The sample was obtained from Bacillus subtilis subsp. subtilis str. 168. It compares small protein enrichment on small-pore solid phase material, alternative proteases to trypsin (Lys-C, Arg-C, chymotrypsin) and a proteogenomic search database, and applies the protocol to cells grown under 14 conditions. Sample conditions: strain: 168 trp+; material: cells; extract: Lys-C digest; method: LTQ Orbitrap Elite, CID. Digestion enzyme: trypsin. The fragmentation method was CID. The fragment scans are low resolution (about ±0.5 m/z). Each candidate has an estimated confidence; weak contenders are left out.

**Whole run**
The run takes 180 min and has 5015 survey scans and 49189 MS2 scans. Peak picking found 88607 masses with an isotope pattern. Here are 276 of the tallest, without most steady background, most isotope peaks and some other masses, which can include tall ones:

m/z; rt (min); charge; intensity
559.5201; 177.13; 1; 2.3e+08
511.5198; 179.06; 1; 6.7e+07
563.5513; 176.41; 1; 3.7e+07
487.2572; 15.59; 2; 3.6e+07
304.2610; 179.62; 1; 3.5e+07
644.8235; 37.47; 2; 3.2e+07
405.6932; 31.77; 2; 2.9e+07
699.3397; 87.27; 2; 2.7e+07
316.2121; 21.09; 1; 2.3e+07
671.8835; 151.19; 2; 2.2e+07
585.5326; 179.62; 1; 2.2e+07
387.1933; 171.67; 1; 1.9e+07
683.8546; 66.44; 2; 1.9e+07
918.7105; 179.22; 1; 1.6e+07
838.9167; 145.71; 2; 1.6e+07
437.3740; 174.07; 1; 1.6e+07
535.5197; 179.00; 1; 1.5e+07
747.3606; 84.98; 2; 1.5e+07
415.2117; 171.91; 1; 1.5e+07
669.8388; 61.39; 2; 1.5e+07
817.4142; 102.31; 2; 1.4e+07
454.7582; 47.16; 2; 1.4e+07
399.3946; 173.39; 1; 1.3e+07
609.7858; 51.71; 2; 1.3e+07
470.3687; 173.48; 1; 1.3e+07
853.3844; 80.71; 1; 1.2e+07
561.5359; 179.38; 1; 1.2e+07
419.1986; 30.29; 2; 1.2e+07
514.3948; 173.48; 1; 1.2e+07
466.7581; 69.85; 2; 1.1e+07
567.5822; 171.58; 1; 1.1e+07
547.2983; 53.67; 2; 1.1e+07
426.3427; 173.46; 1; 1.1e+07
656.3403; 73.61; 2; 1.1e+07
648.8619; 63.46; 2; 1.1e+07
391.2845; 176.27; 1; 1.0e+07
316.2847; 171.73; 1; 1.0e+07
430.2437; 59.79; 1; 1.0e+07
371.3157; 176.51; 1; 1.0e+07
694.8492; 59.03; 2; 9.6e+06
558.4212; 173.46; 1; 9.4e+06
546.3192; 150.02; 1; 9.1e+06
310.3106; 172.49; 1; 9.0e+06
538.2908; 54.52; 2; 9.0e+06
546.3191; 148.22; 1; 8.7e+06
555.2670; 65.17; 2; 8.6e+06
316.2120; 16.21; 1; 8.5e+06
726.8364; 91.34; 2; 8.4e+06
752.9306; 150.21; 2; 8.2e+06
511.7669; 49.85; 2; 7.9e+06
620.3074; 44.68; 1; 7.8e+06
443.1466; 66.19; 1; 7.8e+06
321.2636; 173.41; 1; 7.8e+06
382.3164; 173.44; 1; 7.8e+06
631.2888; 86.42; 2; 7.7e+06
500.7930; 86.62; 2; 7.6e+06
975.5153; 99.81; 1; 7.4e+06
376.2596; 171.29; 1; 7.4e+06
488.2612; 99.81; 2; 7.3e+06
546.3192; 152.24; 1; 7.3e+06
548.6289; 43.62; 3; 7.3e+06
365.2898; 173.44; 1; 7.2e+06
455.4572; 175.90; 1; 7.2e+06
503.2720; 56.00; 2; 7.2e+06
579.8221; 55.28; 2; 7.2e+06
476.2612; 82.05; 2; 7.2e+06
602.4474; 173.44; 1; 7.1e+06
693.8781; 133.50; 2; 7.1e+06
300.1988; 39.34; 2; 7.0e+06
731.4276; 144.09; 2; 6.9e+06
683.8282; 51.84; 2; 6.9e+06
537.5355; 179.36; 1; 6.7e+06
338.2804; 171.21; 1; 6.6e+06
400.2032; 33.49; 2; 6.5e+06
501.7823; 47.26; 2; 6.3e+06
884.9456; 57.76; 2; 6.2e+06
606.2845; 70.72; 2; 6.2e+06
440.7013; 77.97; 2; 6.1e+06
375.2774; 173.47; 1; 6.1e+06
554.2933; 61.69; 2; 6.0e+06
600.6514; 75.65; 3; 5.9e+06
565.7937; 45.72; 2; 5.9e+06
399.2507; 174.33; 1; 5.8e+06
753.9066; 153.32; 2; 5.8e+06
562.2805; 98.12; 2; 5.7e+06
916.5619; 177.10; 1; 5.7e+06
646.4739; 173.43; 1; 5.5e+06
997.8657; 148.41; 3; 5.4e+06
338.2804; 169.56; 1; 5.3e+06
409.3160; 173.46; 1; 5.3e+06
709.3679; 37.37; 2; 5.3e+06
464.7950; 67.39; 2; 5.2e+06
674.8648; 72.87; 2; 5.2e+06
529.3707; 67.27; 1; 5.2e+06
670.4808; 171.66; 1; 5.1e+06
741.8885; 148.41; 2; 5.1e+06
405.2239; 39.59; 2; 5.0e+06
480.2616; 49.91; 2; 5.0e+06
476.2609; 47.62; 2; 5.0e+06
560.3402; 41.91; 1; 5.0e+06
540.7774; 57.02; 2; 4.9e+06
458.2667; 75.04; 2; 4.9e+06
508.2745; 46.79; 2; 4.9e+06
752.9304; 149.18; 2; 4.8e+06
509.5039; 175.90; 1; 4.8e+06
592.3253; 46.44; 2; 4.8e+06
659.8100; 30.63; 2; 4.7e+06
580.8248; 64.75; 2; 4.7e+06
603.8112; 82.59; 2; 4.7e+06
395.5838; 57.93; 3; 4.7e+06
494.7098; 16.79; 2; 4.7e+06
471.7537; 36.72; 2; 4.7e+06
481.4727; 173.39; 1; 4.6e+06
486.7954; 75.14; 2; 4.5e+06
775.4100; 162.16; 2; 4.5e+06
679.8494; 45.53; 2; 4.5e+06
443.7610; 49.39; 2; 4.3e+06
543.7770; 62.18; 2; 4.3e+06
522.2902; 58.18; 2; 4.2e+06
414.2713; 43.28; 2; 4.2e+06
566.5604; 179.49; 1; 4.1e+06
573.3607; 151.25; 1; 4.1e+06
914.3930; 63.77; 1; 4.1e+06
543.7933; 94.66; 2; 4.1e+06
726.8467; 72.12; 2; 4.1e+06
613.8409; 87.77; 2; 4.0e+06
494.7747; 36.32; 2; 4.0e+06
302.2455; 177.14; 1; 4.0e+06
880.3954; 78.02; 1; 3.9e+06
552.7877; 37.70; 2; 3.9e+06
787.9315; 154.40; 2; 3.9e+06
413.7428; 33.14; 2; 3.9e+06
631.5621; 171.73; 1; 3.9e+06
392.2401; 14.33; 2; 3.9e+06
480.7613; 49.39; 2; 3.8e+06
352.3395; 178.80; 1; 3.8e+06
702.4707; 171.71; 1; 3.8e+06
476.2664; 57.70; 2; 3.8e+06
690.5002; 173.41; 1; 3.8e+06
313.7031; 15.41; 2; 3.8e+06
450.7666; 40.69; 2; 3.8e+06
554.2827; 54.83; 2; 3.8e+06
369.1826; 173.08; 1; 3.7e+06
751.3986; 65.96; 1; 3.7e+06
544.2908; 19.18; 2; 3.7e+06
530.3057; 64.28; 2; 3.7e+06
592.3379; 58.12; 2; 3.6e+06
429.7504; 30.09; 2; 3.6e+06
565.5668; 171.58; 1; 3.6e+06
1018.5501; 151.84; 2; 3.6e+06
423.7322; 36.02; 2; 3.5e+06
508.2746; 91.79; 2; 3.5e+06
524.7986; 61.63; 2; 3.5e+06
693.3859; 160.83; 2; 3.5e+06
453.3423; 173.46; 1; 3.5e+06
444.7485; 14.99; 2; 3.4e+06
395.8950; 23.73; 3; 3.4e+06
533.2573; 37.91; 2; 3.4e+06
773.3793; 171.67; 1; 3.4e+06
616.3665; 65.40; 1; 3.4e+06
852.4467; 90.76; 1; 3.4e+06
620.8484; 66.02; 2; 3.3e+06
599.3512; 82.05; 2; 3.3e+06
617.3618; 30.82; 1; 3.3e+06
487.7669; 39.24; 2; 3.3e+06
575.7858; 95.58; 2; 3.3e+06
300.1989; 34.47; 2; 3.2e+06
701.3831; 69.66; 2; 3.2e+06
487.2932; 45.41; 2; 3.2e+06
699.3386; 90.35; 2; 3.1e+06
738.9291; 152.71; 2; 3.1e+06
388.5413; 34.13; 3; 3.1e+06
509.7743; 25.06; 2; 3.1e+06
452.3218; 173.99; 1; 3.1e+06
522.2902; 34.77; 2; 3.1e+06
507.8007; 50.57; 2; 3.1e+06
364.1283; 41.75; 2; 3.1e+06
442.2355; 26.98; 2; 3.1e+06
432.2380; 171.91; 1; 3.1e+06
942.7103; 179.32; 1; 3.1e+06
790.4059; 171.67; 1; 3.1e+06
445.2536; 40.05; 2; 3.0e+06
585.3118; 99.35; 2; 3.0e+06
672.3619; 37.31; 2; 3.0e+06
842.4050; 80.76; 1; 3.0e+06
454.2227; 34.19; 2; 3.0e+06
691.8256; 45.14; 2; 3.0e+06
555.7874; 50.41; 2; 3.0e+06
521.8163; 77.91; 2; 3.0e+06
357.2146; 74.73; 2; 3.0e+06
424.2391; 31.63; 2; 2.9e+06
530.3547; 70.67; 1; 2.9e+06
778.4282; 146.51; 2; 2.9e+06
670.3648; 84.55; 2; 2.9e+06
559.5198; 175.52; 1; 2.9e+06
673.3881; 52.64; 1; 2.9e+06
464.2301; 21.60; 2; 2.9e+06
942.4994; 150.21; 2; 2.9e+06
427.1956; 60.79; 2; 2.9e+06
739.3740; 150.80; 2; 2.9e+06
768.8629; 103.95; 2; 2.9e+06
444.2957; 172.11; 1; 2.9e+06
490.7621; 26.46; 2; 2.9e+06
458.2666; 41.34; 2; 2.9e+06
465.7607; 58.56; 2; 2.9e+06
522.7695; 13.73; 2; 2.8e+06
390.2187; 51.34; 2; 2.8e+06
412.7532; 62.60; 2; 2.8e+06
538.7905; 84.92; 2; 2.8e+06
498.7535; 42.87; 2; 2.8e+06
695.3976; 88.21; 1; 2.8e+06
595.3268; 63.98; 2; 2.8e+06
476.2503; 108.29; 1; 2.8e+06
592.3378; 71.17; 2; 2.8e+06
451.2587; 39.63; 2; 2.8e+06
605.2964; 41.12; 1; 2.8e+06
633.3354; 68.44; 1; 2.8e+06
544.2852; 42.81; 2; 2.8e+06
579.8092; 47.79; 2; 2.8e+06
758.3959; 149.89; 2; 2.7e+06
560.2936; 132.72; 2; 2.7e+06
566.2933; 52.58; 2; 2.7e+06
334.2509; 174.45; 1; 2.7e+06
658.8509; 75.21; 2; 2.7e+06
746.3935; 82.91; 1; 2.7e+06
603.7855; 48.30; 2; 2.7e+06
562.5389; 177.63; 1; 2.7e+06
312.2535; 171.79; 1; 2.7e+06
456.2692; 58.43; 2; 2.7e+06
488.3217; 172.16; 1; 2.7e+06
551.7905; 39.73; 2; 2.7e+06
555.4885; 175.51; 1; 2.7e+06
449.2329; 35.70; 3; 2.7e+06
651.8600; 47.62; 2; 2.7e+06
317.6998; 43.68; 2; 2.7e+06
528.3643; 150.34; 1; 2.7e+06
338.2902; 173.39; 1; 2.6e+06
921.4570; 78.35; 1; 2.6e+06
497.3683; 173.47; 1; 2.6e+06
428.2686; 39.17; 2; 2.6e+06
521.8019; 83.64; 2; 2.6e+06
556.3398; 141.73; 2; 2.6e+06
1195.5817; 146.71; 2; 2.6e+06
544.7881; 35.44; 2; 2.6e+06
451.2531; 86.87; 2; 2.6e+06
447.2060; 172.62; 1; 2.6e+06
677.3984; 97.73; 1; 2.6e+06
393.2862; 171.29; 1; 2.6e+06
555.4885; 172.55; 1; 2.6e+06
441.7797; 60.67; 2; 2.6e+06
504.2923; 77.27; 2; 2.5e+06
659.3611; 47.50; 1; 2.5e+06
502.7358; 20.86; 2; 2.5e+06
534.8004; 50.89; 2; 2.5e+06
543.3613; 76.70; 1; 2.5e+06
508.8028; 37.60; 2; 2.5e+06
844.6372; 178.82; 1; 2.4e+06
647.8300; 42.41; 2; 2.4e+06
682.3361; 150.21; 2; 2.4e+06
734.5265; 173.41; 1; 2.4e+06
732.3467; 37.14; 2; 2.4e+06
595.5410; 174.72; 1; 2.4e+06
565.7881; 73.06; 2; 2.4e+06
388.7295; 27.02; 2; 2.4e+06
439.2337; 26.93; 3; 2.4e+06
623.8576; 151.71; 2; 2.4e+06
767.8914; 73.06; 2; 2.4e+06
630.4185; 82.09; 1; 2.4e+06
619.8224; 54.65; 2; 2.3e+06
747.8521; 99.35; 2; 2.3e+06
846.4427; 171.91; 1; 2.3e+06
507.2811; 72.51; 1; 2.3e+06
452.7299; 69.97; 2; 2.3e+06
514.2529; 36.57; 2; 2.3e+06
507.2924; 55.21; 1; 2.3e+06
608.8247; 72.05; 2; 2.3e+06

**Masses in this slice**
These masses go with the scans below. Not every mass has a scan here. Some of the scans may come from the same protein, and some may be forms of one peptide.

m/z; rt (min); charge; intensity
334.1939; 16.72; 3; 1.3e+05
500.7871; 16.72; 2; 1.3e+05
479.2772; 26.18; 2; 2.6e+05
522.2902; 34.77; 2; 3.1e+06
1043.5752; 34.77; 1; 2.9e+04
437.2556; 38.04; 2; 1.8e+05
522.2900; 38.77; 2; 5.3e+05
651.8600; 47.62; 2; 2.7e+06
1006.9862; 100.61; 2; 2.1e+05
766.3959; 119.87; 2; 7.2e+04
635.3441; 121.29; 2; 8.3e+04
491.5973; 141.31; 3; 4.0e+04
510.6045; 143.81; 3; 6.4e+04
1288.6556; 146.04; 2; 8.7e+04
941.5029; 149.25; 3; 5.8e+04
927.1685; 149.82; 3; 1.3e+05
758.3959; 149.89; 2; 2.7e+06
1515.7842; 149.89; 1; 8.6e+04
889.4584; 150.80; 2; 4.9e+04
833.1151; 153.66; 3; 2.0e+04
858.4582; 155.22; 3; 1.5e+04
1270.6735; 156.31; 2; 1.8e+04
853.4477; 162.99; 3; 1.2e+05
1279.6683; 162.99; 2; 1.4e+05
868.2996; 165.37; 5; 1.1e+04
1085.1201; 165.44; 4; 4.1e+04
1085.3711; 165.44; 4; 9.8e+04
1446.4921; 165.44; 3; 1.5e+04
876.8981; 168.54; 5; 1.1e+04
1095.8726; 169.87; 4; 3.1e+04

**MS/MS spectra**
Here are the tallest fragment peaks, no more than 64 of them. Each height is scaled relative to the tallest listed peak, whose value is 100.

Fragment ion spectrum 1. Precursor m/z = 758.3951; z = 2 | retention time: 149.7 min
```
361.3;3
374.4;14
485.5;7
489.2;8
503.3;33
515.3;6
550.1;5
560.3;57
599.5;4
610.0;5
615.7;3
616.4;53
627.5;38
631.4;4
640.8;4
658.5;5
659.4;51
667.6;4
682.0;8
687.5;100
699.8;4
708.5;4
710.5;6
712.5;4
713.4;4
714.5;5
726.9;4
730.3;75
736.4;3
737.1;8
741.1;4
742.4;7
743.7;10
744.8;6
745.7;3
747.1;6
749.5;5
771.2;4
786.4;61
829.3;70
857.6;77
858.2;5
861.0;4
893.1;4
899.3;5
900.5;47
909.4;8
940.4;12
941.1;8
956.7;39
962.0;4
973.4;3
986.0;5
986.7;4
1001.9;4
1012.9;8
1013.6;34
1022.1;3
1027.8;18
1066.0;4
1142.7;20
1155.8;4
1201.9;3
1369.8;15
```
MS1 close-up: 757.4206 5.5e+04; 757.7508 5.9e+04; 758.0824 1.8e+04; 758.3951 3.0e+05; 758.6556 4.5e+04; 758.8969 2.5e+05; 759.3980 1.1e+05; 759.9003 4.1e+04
Assignments: 374.4 y3 | 503.3 y4 | 687.5 y6 | 786.4 y7 | 829.3 b8 | 1013.6 b10 | 1142.7 b11 | 1369.8 b13 | 485.5 y4-H2O | 712.5 b7-H2O | 713.4 b7-NH3 | 489.2 a5 | 616.4 y5 or b6 | 730.3 b7 or y13²⁺ | 900.5 y8 or b9 | 749.5 precursor-H2O²⁺
Top hit: GMEQAVNVAIENLK
Match probability: 99%
Other contenders: none
Source protein: a variant or close relative of Chaperonin GroEL (groEL, P28598)

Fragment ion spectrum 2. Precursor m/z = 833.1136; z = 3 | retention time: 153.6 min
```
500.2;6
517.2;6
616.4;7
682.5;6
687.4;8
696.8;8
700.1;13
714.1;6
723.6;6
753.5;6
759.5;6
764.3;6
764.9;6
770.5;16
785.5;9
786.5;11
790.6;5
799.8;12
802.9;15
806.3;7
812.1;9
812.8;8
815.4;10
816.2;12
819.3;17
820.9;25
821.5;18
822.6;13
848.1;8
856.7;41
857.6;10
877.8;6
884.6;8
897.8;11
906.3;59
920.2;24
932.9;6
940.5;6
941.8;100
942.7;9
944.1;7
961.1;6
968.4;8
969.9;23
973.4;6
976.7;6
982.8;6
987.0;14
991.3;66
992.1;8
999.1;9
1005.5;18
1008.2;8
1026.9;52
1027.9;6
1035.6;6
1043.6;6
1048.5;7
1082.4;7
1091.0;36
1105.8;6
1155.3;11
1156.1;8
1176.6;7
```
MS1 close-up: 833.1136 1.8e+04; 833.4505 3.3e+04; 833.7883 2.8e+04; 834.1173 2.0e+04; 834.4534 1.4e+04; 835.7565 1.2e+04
Assignments: 1043.6 y9 | 700.1 y12²⁺ | 820.9 y14²⁺ | 856.7 y15²⁺ | 906.3 y16²⁺ | 941.8 y17²⁺ | 991.3 y18²⁺ | 1091.0 y20²⁺ | 1155.3 y21²⁺ | 770.5 y21³⁺ | 517.2 b5 | 616.4 b6 | 687.4 b7 | 786.5 b8 | 812.1 y14-H2O²⁺ | 500.2 b5-NH3 | 1026.9 y19²⁺ or b19²⁺
Top hit: GMEQAVAVAIENLKEISK(carb)PIEGK
Match probability: 25%
Other contenders: GMEQAVAVAIENLK(carb)EISKPIEGK (25%); GMEQAVAVAIENLKEISKPIEGK(carb) (25%)
The doubt is over which residue is modified.
Source protein: Chaperonin GroEL (groEL, P28598), if the peptide is right

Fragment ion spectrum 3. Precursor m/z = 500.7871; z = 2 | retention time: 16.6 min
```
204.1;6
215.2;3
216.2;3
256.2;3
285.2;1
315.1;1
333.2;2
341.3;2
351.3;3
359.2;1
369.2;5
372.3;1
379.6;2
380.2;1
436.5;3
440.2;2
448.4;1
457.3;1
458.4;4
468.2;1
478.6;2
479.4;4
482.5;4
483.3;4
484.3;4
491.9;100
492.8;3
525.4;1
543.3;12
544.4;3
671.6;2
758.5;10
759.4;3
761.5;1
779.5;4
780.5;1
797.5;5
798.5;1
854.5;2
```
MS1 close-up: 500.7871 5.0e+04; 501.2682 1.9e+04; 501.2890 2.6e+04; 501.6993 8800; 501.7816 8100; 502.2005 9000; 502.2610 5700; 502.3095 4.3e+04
Assignments: 204.1 y2 | 333.2 y3 | 543.3 y5 | 758.5 y7 | 436.5 y8²⁺ | 458.4 b4 | 797.5 b7 | 779.5 b7-H2O | 215.2 a2 | 491.9 precursor-H2O²⁺ | 544.4 y5 isotope | 759.4 y7 isotope | 798.5 b7 isotope
Top hit: EISKPIEGK
Match probability: 99%
Other contenders: none
Source protein: Chaperonin GroEL (groEL, P28598)

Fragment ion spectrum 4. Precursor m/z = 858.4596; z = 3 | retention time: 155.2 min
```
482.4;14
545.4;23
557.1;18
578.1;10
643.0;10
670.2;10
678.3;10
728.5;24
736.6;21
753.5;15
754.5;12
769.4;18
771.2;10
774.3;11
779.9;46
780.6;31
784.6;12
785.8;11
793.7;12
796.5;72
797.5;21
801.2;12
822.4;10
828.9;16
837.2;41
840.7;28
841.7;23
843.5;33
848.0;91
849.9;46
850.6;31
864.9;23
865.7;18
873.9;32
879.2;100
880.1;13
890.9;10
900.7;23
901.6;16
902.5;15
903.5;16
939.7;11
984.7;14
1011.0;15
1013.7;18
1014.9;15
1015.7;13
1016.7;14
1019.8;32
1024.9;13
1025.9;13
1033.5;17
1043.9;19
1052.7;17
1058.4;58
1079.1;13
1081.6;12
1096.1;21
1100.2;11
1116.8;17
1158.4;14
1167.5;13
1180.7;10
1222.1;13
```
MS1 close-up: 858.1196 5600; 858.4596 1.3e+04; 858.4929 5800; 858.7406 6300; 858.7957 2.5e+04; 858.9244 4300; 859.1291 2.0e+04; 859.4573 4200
Assignments: no ion series assigned
Top hit: unidentified

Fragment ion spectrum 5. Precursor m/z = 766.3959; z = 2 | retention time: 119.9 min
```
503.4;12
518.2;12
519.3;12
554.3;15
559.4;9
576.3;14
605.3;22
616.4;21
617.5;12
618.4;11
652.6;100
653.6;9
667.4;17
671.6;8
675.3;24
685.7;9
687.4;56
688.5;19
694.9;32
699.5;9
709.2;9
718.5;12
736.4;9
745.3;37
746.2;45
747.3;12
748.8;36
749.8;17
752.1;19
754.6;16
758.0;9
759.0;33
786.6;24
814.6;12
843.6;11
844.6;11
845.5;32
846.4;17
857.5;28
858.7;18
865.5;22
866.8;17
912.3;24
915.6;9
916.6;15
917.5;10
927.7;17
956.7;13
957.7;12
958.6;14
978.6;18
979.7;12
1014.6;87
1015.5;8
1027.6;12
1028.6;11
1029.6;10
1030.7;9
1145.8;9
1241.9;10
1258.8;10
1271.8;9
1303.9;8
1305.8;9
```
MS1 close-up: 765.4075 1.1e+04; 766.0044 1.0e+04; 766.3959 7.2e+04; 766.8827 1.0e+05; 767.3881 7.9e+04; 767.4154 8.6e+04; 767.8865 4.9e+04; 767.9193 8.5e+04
Assignments: 503.4 y4 | 616.4 y5 | 687.4 y6 | 786.6 y7 | 857.5 y8 | 956.7 y9 | 1027.6 y10 | 576.3 b5 | 675.3 b6 | 746.2 b7 | 845.5 b8 | 916.6 b9 | 688.5 y6 isotope | 747.3 b7 isotope | 846.4 b8 isotope | 858.7 y8 isotope | 917.5 b9 isotope
Top hit: (carb)-GM(ox)EQAVAVAIENLK
Match probability: 85%
Other contenders: none
Source protein: Chaperonin GroEL (groEL, P28598)

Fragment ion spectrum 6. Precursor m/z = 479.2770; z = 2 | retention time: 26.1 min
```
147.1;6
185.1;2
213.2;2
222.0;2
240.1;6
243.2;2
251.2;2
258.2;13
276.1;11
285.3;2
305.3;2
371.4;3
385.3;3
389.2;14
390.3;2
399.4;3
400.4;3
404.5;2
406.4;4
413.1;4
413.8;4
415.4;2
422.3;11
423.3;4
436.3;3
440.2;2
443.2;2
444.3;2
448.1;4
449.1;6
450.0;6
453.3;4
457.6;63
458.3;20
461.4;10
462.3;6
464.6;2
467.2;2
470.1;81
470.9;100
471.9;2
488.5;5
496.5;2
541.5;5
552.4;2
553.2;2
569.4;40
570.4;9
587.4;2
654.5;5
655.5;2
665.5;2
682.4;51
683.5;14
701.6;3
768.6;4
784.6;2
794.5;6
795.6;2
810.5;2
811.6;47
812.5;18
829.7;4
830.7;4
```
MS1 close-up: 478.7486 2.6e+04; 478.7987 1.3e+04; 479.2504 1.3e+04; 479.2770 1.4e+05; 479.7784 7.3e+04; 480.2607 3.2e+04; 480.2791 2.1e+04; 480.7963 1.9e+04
Assignments: 147.1 y1 | 276.1 y2 | 389.2 y3 | 488.5 y4 | 587.4 y5 | 701.6 y6 | 569.4 b5 | 682.4 b6 | 811.6 b7 | 258.2 y2-H2O | 240.1 b2-NH3 | 453.3 b4-NH3 | 665.5 b6-NH3 | 794.5 b7-NH3 | 390.3 y3 isotope | 570.4 b5 isotope | 795.6 b7-NH3 isotope | 812.5 b7 isotope
Top hit: (carb)-GRNVVLEK
Match probability: 85%
Other contenders: none
Source protein: Chaperonin GroEL (groEL, P28598)

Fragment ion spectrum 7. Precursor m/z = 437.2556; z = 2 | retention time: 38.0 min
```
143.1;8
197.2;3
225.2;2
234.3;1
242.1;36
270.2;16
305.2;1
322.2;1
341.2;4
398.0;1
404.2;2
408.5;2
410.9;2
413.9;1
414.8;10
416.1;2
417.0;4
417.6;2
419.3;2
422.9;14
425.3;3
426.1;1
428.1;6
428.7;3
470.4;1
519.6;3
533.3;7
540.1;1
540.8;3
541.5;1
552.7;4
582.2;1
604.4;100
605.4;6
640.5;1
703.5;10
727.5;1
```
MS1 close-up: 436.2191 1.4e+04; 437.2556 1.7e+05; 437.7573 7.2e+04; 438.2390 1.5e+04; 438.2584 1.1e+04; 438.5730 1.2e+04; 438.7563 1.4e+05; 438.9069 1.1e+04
Assignments: 305.2 y3 | 533.3 y5 | 604.4 y6 | 703.5 y7 | 270.2 b2 | 341.2 b3 | 143.1 a1 | 242.1 a2 | 605.4 y6 isotope
Top hit: (cam)-LVAEVASK
Match probability: 85%
Other contenders: none
Source protein: Chaperonin GroEL (groEL, P28598)

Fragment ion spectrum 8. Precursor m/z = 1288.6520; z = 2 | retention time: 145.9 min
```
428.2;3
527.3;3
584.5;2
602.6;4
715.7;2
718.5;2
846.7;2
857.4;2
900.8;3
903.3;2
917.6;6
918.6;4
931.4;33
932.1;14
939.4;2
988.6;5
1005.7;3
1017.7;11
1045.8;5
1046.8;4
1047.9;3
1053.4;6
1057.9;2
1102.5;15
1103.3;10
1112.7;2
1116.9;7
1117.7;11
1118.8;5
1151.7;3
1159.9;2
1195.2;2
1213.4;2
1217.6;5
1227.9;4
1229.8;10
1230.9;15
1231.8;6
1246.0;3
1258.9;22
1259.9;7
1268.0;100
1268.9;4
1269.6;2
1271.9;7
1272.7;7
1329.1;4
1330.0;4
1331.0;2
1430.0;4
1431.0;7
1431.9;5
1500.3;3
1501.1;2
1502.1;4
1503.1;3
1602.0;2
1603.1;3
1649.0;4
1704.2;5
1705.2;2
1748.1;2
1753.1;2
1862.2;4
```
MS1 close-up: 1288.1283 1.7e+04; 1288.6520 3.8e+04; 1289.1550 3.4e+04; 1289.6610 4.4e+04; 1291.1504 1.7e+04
Assignments: 602.6 y5 | 846.7 y7 | 917.6 y8 | 1045.8 y9 | 1116.9 y10 | 1229.8 y11 | 1430.0 y13 | 1602.0 y15 | 931.4 y18²⁺ | 1102.5 y22²⁺ | 1862.2 b19 | 900.8 y8-NH3 | 527.3 b5-NH3 | 857.4 b9-NH3 | 1230.9 b13-H2O | 918.6 y8 isotope | 1046.8 y9 isotope | 1231.8 b13-H2O isotope
Top hit: (carb)-TNDVAGDGTTTATVLAQAMIREGLK
Match probability: 80%
Other contenders: none
Source protein: Chaperonin GroEL (groEL, P28598), if the peptide is right

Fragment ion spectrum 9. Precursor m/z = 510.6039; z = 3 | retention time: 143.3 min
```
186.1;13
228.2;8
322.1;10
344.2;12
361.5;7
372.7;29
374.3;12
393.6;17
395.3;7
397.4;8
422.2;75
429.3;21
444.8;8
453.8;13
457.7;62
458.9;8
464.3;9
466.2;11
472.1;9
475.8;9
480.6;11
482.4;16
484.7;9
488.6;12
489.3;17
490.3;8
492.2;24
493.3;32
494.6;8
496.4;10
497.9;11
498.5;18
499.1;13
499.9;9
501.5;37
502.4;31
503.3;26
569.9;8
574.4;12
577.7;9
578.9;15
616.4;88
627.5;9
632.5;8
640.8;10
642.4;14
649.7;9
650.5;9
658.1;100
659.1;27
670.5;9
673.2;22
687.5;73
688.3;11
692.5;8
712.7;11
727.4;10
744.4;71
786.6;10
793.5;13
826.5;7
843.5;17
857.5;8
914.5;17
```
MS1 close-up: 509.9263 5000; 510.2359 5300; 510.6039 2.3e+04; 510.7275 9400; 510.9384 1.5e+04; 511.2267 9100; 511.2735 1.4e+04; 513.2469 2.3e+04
Against scan 5, this peptide measures about 1.99 Da lighter. The peaks in common include that scan's y5, y6, y7 and y8.
Assignments: 374.3 y3 | 616.4 y5 | 687.5 y6 | 344.2 y6²⁺ | 786.6 y7 | 857.5 y8 | 429.3 y8²⁺ | 744.4 b7 | 372.7 b7²⁺ | 843.5 b8 | 422.2 b8²⁺ | 914.5 b9 | 457.7 b9²⁺ | 692.5 b13²⁺ | 826.5 b8-NH3
Top hit: (cam)-GMEQAVAVAIENLK
Match probability: 55%
Other contenders: none
Source protein: Chaperonin GroEL (groEL, P28598), if the peptide is right

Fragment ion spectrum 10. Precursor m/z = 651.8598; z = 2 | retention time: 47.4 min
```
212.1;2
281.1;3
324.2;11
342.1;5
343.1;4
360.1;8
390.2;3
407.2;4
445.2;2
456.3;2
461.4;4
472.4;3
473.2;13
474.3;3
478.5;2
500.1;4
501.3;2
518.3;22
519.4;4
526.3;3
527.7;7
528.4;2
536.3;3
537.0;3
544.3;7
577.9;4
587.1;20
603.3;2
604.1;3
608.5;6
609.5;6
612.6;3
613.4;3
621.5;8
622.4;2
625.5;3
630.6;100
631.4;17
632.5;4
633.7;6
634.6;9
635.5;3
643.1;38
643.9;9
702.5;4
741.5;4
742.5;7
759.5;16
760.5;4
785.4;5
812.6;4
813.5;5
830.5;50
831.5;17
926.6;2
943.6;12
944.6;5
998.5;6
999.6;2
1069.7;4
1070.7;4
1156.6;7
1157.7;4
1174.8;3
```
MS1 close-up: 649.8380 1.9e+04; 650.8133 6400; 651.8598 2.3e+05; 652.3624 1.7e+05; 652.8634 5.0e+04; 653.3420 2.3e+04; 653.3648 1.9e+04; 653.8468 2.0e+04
Assignments: 461.4 y4 | 518.3 y5 | 631.4 y6 | 759.5 y7 | 830.5 y8 | 943.6 y9 | 472.4 y9²⁺ | 536.3 y10²⁺ | 587.1 y11²⁺ | 360.1 b3 | 473.2 b4 | 544.3 b5 | 785.4 b7 | 998.5 b9 | 1069.7 b10 | 1156.6 b11 | 741.5 y7-H2O | 742.5 y7-NH3 | 812.6 y8-H2O | 813.5 y8-NH3 | 926.6 y9-NH3 | 342.1 b3-H2O | 456.3 b4-NH3 | 526.3 b5-H2O | 445.2 a4 | 643.1 precursor-H2O²⁺ | 474.3 b4 isotope | 519.4 y5 isotope | 632.5 y6 isotope | 760.5 y7 isotope | 831.5 y8 isotope | 944.6 y9 isotope | 999.6 b9 isotope | 1157.7 b11 isotope
Top hit: (carb)-STQIAQLGRASK
Match probability: 85%
Other contenders: none
Source protein: Chaperonin GroEL (groEL, P28598)

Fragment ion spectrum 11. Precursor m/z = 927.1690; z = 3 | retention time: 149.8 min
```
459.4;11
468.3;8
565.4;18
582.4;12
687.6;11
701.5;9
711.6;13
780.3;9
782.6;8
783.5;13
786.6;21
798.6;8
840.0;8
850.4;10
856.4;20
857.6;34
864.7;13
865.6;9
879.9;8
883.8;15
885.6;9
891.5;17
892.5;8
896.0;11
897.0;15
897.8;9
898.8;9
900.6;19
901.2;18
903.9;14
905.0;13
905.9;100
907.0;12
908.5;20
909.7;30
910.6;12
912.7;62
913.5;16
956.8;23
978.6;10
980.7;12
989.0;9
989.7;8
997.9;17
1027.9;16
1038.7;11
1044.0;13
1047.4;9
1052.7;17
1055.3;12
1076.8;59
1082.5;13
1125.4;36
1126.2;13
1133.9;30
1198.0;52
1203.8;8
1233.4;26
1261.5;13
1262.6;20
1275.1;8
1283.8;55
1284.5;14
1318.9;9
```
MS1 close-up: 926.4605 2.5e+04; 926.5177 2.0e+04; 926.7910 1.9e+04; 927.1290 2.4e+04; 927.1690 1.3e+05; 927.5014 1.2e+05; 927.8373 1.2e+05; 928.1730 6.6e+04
Assignments: 687.6 y6 | 786.6 y7 | 978.6 y18²⁺ | 1076.8 y20²⁺ | 1133.9 y21²⁺ | 1198.0 y23²⁺ | 1233.4 y24²⁺ | 1283.8 y25²⁺ | 856.4 y25³⁺ | 980.7 b11 | 997.9 b20²⁺ | 1047.4 b21²⁺ | 1082.5 b22²⁺ | 1203.8 b24²⁺ | 900.6 y8 or y16²⁺
Top hit: NVTAGANPVGVRKGMEQAVNVAIENLK
Match probability: 99%
Other contenders: none
Source protein: a variant or close relative of Chaperonin GroEL (groEL, P28598)

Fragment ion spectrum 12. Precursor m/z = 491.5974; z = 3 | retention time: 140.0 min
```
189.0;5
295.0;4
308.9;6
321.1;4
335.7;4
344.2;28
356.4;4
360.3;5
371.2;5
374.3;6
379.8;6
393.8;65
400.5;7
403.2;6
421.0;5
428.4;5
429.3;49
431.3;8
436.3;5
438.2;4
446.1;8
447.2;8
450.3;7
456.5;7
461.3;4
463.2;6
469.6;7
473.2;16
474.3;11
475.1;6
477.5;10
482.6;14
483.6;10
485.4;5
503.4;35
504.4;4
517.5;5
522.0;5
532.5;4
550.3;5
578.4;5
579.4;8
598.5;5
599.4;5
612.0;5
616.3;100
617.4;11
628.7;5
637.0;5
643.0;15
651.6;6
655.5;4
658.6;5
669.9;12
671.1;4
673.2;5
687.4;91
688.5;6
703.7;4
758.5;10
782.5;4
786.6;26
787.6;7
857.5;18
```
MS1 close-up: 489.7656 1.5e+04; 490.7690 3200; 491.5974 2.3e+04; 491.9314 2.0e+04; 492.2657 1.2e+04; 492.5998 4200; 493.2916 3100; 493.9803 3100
Assignments: 374.3 y3 | 503.4 y4 | 786.6 y7 | 578.4 y11²⁺ | 643.0 y12²⁺ | 189.0 b2 | 758.5 a8 | 344.2 b7²⁺ or y6²⁺ | 393.8 y7²⁺ or b8²⁺ | 429.3 y8²⁺ or b9²⁺ | 616.3 b6 or y5 | 687.4 b7 or y6 | 857.5 b9 or y8 | 504.4 y4 isotope | 787.6 y7 isotope
Top hit: GMEQAVAVAIENLK
Match probability: 99%
Other contenders: none
Source protein: Chaperonin GroEL (groEL, P28598)

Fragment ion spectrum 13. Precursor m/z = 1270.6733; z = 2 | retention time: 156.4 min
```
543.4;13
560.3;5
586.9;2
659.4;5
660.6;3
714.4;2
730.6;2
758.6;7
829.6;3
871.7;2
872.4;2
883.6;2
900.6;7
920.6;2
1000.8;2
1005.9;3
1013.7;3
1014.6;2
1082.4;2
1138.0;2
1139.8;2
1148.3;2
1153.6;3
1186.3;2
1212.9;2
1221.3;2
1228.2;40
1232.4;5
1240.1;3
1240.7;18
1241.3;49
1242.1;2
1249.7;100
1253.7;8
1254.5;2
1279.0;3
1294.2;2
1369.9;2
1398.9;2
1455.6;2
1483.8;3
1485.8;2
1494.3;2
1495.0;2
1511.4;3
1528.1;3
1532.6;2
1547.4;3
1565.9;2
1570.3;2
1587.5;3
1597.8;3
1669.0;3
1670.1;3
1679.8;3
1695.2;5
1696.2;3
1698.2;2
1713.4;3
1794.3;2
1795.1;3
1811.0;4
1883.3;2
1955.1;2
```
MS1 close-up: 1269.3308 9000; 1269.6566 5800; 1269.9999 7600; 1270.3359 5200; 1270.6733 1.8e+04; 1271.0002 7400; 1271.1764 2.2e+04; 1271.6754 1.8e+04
Assignments: no ion series assigned
Top hit: unknown

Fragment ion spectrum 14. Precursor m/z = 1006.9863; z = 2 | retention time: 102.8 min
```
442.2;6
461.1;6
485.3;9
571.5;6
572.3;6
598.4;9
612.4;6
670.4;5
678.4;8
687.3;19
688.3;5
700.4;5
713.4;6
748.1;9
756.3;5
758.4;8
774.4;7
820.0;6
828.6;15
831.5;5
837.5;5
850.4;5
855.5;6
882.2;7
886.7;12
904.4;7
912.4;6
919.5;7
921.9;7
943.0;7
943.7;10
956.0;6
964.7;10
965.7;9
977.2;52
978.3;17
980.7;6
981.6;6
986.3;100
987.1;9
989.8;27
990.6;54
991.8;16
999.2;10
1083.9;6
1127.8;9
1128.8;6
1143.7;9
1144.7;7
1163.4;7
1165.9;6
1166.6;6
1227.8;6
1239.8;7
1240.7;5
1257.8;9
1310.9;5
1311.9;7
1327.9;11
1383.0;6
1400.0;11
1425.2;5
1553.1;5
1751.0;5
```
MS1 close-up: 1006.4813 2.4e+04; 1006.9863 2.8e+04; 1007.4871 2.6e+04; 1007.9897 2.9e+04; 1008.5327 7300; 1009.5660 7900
Assignments: no ion series assigned
Top hit: unknown

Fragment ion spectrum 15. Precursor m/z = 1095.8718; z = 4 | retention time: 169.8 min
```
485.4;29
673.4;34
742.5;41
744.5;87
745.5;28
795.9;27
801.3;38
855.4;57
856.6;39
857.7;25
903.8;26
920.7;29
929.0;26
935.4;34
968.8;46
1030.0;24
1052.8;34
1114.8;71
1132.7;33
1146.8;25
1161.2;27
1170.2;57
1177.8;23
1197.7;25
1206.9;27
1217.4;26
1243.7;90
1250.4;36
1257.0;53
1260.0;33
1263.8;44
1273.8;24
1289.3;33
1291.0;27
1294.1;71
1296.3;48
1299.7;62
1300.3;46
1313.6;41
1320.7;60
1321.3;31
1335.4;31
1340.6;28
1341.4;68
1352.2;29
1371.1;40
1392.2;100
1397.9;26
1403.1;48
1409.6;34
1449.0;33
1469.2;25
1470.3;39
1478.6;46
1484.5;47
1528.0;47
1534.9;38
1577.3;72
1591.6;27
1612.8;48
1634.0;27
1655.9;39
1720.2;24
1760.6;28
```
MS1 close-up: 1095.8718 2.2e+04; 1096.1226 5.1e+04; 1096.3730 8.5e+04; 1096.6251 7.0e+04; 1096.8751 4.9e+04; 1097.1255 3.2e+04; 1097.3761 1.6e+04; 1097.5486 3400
Assignments: 673.4 y6 | 744.5 y7 | 1114.8 y11 | 1243.7 y12 | 1257.0 y35³⁺ | 1299.7 y36³⁺ | 485.4 b4 | 742.5 b6 | 855.4 b7 | 968.8 b8 | 1534.9 b13 | 1397.9 b25²⁺ | 1146.8 b10-H2O | 1634.0 b14 or b29²⁺ | 745.5 y7 isotope | 856.6 b7 isotope
Top hit: (carb)-ITNIQEILPVLEQVVQQGKPLLLIAEDVEGEALATLVVNK
Match probability: 40%
Other contenders: none
Source protein: Chaperonin GroEL (groEL, P28598), if the peptide is right

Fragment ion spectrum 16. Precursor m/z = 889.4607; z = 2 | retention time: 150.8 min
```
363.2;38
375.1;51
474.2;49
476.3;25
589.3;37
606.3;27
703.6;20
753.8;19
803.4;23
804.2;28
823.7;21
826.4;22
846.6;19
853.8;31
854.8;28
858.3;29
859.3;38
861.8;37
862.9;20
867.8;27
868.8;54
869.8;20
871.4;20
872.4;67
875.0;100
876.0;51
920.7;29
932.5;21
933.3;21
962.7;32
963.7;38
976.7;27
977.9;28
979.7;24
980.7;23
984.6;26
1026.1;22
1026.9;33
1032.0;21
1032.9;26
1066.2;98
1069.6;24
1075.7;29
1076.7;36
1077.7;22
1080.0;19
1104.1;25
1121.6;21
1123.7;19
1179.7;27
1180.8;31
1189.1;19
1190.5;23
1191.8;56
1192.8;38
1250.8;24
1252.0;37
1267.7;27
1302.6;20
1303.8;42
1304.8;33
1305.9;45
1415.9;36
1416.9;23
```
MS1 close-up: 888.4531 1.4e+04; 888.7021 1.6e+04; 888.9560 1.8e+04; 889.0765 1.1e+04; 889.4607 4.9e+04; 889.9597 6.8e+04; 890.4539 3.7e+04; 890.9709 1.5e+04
Assignments: 363.2 y3 | 476.3 y4 | 589.3 y5 | 962.7 y8 | 1076.7 y9 | 1191.8 y10 | 1304.8 y11 | 375.1 b3 | 474.2 b4 | 1302.6 b11 | 1415.9 b12 | 1077.7 y9 isotope | 1192.8 y10 isotope | 1416.9 b12 isotope
Top hit: (carb)-MEAVLDNPYILITDK
Match probability: 85%
Other contenders: none
Source protein: Chaperonin GroEL (groEL, P28598)

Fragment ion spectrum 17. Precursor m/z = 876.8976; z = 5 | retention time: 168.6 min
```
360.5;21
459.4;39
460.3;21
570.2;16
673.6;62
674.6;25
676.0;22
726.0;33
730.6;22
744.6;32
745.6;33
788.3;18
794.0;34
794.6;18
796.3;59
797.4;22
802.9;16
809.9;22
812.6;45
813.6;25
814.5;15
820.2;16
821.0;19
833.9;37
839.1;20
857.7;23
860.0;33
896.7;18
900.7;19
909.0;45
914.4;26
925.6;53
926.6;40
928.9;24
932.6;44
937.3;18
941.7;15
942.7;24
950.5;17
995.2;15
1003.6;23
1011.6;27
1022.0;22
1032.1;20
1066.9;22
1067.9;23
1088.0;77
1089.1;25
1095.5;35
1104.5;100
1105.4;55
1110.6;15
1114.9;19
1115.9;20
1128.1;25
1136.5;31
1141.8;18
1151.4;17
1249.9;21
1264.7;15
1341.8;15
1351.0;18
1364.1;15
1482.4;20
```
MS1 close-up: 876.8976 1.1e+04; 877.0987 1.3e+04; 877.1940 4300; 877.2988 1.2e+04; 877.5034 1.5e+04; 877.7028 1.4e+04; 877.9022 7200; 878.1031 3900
Assignments: 360.5 y3 | 459.4 y4 | 673.6 y6 | 744.6 y7 | 857.7 y8 | 928.9 y9 | 1114.9 y11 | 942.7 y18²⁺ | 1104.5 y21²⁺ | 812.6 b7 | 925.6 b8 | 1364.1 b12 | 1088.0 b19²⁺ | 1136.5 b20²⁺ | 674.6 y6 isotope | 813.6 b7 isotope | 926.6 b8 isotope
Top hit: ITNIQEILPVLEQVVQQGK(carb)PLLLIAEDVEGEALATLVVNK
Match probability: 30%
Other contenders: none
Source protein: Chaperonin GroEL (groEL, P28598), if the peptide is right

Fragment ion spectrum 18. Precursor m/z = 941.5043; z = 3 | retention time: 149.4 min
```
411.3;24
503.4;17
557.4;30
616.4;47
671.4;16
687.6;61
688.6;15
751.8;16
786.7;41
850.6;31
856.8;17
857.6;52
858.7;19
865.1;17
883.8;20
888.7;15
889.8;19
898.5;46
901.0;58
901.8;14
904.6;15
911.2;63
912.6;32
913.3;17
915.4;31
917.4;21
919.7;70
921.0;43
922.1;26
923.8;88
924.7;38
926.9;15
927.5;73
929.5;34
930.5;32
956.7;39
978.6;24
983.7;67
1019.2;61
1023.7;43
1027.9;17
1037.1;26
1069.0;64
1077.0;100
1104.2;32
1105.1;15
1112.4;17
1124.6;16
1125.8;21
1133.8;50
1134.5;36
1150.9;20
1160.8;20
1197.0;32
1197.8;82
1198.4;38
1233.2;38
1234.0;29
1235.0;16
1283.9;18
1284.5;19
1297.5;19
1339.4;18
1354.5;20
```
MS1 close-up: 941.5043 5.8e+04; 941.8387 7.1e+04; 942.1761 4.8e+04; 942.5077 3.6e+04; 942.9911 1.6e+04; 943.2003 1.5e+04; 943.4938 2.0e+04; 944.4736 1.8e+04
Relative to scan 11, the neutral mass is about 43.01 Da heavier. The peaks in common include that scan's y6, y7, y18²⁺, y20²⁺, y21²⁺, y23²⁺, y24²⁺ and y25²⁺. Moved by the same mass, divided by the ion's charge: scan 11's b11 to 1023.7, b20²⁺ to 1019.2, b21²⁺ to 1069.0, b22²⁺ to 1104.2.
Assignments: 503.4 y4 | 616.4 y5 | 687.6 y6 | 786.7 y7 | 978.6 y18²⁺ | 1077.0 y20²⁺ | 1133.8 y21²⁺ | 1197.8 y23²⁺ | 1233.2 y24²⁺ | 1283.9 y25²⁺ | 557.4 b6 | 671.4 b7 | 1023.7 b11 | 912.6 b18²⁺ | 1019.2 b20²⁺ | 1069.0 b21²⁺ | 1104.2 b22²⁺ | 411.3 b4-H2O | 901.0 y16²⁺ or y8 | 688.6 y6 isotope
Top hit: (carb)-NVTAGANPVGVRKGMEQAVNVAIENLK
Match probability: 90%
Other contenders: none
Source protein: a variant or close relative of Chaperonin GroEL (groEL, P28598)

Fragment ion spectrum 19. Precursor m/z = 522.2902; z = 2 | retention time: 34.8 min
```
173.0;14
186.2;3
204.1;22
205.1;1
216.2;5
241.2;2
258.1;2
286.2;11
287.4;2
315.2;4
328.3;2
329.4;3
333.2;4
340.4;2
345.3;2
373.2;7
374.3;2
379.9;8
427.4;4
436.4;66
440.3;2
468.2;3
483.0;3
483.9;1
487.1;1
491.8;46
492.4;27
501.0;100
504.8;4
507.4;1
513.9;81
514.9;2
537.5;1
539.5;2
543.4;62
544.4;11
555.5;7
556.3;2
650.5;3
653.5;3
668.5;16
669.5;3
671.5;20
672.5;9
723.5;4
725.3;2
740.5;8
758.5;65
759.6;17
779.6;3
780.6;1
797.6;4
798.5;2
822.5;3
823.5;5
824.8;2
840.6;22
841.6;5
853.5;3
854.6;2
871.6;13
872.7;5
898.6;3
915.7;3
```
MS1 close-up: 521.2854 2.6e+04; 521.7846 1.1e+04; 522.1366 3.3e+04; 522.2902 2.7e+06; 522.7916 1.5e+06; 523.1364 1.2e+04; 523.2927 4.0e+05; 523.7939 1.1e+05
Against scan 3, this peptide measures about 43.01 Da heavier. Shared peaks include that scan's y2, y3, y5, y7 and y8²⁺. Shifted by that mass: that scan's b7 to 840.6.
Assignments: 204.1 y2 | 333.2 y3 | 543.4 y5 | 671.5 y6 | 758.5 y7 | 379.9 y7²⁺ | 871.6 y8 | 436.4 y8²⁺ | 173.0 b1 | 286.2 b2 | 373.2 b3 | 840.6 b7 | 186.2 y2-H2O | 315.2 y3-H2O | 653.5 y6-H2O | 740.5 y7-H2O | 853.5 y8-H2O | 822.5 b7-H2O | 823.5 b7-NH3 | 374.3 b3 isotope | 544.4 y5 isotope | 672.5 y6 isotope | 759.6 y7 isotope | 841.6 b7 isotope | 872.7 y8 isotope
Top hit: (carb)-EISKPIEGK
Match probability: 90%
Other contenders: none
Source protein: Chaperonin GroEL (groEL, P28598)

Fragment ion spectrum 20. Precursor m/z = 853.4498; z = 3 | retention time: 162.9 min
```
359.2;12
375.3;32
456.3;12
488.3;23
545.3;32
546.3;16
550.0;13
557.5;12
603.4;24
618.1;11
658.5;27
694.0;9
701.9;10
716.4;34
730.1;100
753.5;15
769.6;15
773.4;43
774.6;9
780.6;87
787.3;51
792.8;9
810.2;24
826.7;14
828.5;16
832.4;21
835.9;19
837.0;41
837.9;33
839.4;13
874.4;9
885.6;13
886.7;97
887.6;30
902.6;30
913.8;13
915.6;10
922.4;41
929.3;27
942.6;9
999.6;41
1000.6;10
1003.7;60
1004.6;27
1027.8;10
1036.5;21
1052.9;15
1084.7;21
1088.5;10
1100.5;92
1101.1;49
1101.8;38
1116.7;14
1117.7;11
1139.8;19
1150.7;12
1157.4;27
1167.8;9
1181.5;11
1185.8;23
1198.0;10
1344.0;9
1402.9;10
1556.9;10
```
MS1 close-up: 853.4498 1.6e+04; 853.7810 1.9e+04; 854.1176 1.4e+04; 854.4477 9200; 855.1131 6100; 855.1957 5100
Assignments: 375.3 y3 | 545.3 y5 | 658.5 y6 | 773.4 y7 | 902.6 y8 | 1003.7 y9 | 1116.7 y10 | 730.1 y14²⁺ | 780.6 y15²⁺ | 837.0 y16²⁺ | 886.7 y17²⁺ | 922.4 y18²⁺ | 1157.4 y22²⁺ | 359.2 b3 | 603.4 b5 | 716.4 b6 | 787.3 b7 | 999.6 b9 | 885.6 y8-NH3 | 488.3 y4 or b4 | 769.6 b15-H2O²⁺ or b7-H2O | 1036.5 y20²⁺ or b20²⁺ | 1100.5 b10 or y21²⁺ | 774.6 y7 isotope | 1000.6 b9 isotope | 1004.6 y9 isotope | 1117.7 y10 isotope
Top hit: (carb)-AMLEDIAVLTGGEVITEDLGLDLK
Match probability: 85%
Other contenders: none
Source protein: Chaperonin GroEL (groEL, P28598)

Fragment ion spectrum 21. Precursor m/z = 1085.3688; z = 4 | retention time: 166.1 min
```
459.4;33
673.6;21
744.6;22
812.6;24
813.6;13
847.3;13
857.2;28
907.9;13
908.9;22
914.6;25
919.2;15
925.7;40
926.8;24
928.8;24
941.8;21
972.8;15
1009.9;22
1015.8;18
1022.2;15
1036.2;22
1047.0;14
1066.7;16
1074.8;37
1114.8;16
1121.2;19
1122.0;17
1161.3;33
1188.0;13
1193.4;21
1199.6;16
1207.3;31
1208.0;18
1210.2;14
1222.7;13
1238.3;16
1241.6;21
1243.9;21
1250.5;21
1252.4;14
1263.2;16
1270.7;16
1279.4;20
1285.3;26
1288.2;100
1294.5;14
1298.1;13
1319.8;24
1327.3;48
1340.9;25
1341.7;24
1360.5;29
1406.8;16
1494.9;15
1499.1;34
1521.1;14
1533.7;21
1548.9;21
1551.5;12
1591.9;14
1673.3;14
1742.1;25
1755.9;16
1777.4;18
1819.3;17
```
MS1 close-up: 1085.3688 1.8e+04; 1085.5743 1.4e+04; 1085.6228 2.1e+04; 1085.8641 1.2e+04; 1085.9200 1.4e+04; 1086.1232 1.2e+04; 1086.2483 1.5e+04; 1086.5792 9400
Assignments: 459.4 y4 | 673.6 y6 | 744.6 y7 | 928.8 y9 | 1114.8 y11 | 1243.9 y12 | 812.6 b7 | 925.7 b8 | 1340.9 b24²⁺ | 1188.0 y23-H2O²⁺ | 813.6 b7 isotope | 926.8 b8 isotope
Top hit: ITNIQEILPVLEQVVQQGKPLLLIAEDVEGEALATLVVNK with an M+1 precursor
Match probability: 50%
Other contenders: ITNIQEILPVLEQ(deam)VVQQGKPLLLIAEDVEGEALATLVVNK (15%); ITNIQEILPVLEQVVQ(deam)QGKPLLLIAEDVEGEALATLVVNK (5%); ITNIQEILPVLEQVVQQ(deam)GKPLLLIAEDVEGEALATLVVNK (5%)
Source protein: Chaperonin GroEL (groEL, P28598), if the peptide is right

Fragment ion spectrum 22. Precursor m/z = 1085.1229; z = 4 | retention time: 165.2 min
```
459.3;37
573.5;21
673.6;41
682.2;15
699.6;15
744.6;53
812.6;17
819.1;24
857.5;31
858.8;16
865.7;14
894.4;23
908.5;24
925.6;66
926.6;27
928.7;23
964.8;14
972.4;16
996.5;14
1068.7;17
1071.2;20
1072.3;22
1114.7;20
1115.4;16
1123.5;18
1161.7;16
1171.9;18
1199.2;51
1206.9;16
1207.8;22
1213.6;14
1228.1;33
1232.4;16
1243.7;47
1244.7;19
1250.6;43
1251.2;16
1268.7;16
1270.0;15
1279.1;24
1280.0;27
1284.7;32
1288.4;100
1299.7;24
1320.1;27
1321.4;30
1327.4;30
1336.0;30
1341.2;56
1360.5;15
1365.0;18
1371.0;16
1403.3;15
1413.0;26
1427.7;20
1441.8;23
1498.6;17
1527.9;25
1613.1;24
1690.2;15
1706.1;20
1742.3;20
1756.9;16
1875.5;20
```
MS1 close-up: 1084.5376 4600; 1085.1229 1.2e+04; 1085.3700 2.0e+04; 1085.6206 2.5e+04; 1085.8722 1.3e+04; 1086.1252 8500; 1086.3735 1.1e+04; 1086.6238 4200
Assignments: 459.3 y4 | 673.6 y6 | 744.6 y7 | 857.5 y8 | 928.7 y9 | 1114.7 y11 | 1243.7 y12 | 1299.7 y36³⁺ | 699.6 b6 | 812.6 b7 | 925.6 b8 | 1690.2 b15 | 1228.1 b22²⁺ | 1284.7 b23²⁺ | 1341.2 b24²⁺ | 1498.6 b27²⁺ | 908.5 b8-NH3 | 926.6 b8 isotope | 1244.7 y12 isotope
Top hit: ITNIQEILPVLEQVVQQGKPLLLIAEDVEGEALATLVVNK
Match probability: 90%
Other contenders: none
Source protein: Chaperonin GroEL (groEL, P28598)

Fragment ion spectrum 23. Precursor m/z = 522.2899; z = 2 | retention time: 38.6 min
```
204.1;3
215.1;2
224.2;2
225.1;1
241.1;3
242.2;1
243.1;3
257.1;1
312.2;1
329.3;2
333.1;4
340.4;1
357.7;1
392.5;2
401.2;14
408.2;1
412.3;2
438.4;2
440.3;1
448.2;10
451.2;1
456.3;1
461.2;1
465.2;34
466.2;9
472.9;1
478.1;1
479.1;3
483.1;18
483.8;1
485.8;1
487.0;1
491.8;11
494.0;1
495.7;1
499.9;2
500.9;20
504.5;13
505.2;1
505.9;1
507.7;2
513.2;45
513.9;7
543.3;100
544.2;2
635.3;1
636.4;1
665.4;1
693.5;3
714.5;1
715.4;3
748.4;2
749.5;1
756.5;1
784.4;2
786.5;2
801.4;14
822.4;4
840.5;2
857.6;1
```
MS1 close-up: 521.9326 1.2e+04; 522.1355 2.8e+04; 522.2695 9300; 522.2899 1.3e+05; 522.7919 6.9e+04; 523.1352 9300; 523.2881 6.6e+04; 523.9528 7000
Same precursor as scan 19, but 4 min later. A modification may sit on another residue here, which would move the fragments between the two sites. Recurring here: that scan's y2, y3 and y5.
Assignments: 204.1 y2 | 333.1 y3 | 543.3 y5 | 801.4 y7 | 401.2 y7²⁺ | 243.1 b2 | 483.1 b4-H2O | 822.4 b7-H2O | 215.1 a2 | 513.2 precursor-H2O²⁺ | 544.2 y5 isotope
Top hit: EISK(carb)PIEGK
Match probability: 90%
Other contenders: none
Source protein: Chaperonin GroEL (groEL, P28598)

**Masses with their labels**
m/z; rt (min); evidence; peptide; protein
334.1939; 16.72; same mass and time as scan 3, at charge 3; EISKPIEGK; groEL
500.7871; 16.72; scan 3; EISKPIEGK; groEL
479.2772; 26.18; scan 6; (carb)-GRNVVLEK; groEL
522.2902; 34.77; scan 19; (carb)-EISKPIEGK; groEL
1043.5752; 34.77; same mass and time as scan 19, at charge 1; (carb)-EISKPIEGK; groEL
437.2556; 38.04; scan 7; (cam)-LVAEVASK; groEL
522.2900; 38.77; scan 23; EISK(carb)PIEGK; groEL
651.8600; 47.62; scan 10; (carb)-STQIAQLGRASK; groEL
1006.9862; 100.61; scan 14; no label; -
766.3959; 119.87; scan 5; (carb)-GM(ox)EQAVAVAIENLK; groEL
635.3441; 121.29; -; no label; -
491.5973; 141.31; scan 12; GMEQAVAVAIENLK; groEL
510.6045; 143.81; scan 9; (cam)-GMEQAVAVAIENLK (uncertain); groEL, if the peptide is right
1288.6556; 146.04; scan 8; (carb)-TNDVAGDGTTTATVLAQAMIREGLK (uncertain); groEL, if the peptide is right
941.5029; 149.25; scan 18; (carb)-NVTAGANPVGVRKGMEQAVNVAIENLK; a variant or close relative of groEL
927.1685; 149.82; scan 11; NVTAGANPVGVRKGMEQAVNVAIENLK; a variant or close relative of groEL
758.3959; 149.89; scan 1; GMEQAVNVAIENLK; a variant or close relative of groEL
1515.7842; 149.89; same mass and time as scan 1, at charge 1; GMEQAVNVAIENLK; a variant or close relative of groEL
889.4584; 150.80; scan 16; (carb)-MEAVLDNPYILITDK; groEL
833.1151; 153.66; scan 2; GMEQAVAVAIENLKEISK(carb)PIEGK (only a guess); groEL, if the peptide is right
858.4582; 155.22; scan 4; no label; -
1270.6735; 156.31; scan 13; no label; -
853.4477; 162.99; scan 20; (carb)-AMLEDIAVLTGGEVITEDLGLDLK; groEL
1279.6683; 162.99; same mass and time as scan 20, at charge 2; (carb)-AMLEDIAVLTGGEVITEDLGLDLK; groEL
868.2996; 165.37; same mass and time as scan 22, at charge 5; ITNIQEILPVLEQVVQQGKPLLLIAEDVEGEALATLVVNK; groEL
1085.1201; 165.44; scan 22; ITNIQEILPVLEQVVQQGKPLLLIAEDVEGEALATLVVNK; groEL
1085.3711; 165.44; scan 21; ITNIQEILPVLEQVVQQGKPLLLIAEDVEGEALATLVVNK with an M+1 precursor (uncertain); groEL, if the peptide is right
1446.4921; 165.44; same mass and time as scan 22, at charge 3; ITNIQEILPVLEQVVQQGKPLLLIAEDVEGEALATLVVNK; groEL
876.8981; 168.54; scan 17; ITNIQEILPVLEQVVQQGK(carb)PLLLIAEDVEGEALATLVVNK (only a guess); groEL, if the peptide is right
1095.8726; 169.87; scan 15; (carb)-ITNIQEILPVLEQVVQQGKPLLLIAEDVEGEALATLVVNK (only a guess); groEL, if the peptide is right

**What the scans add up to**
- Scans 1, 3, 5, 6, 7, 10, 11, 12, 16, 18, 19, 20, 22 and 23: 10 peptides of Chaperonin GroEL (groEL, P28598) or of its close relatives. Scans 2, 8, 9, 15, 17 and 21 may belong here too.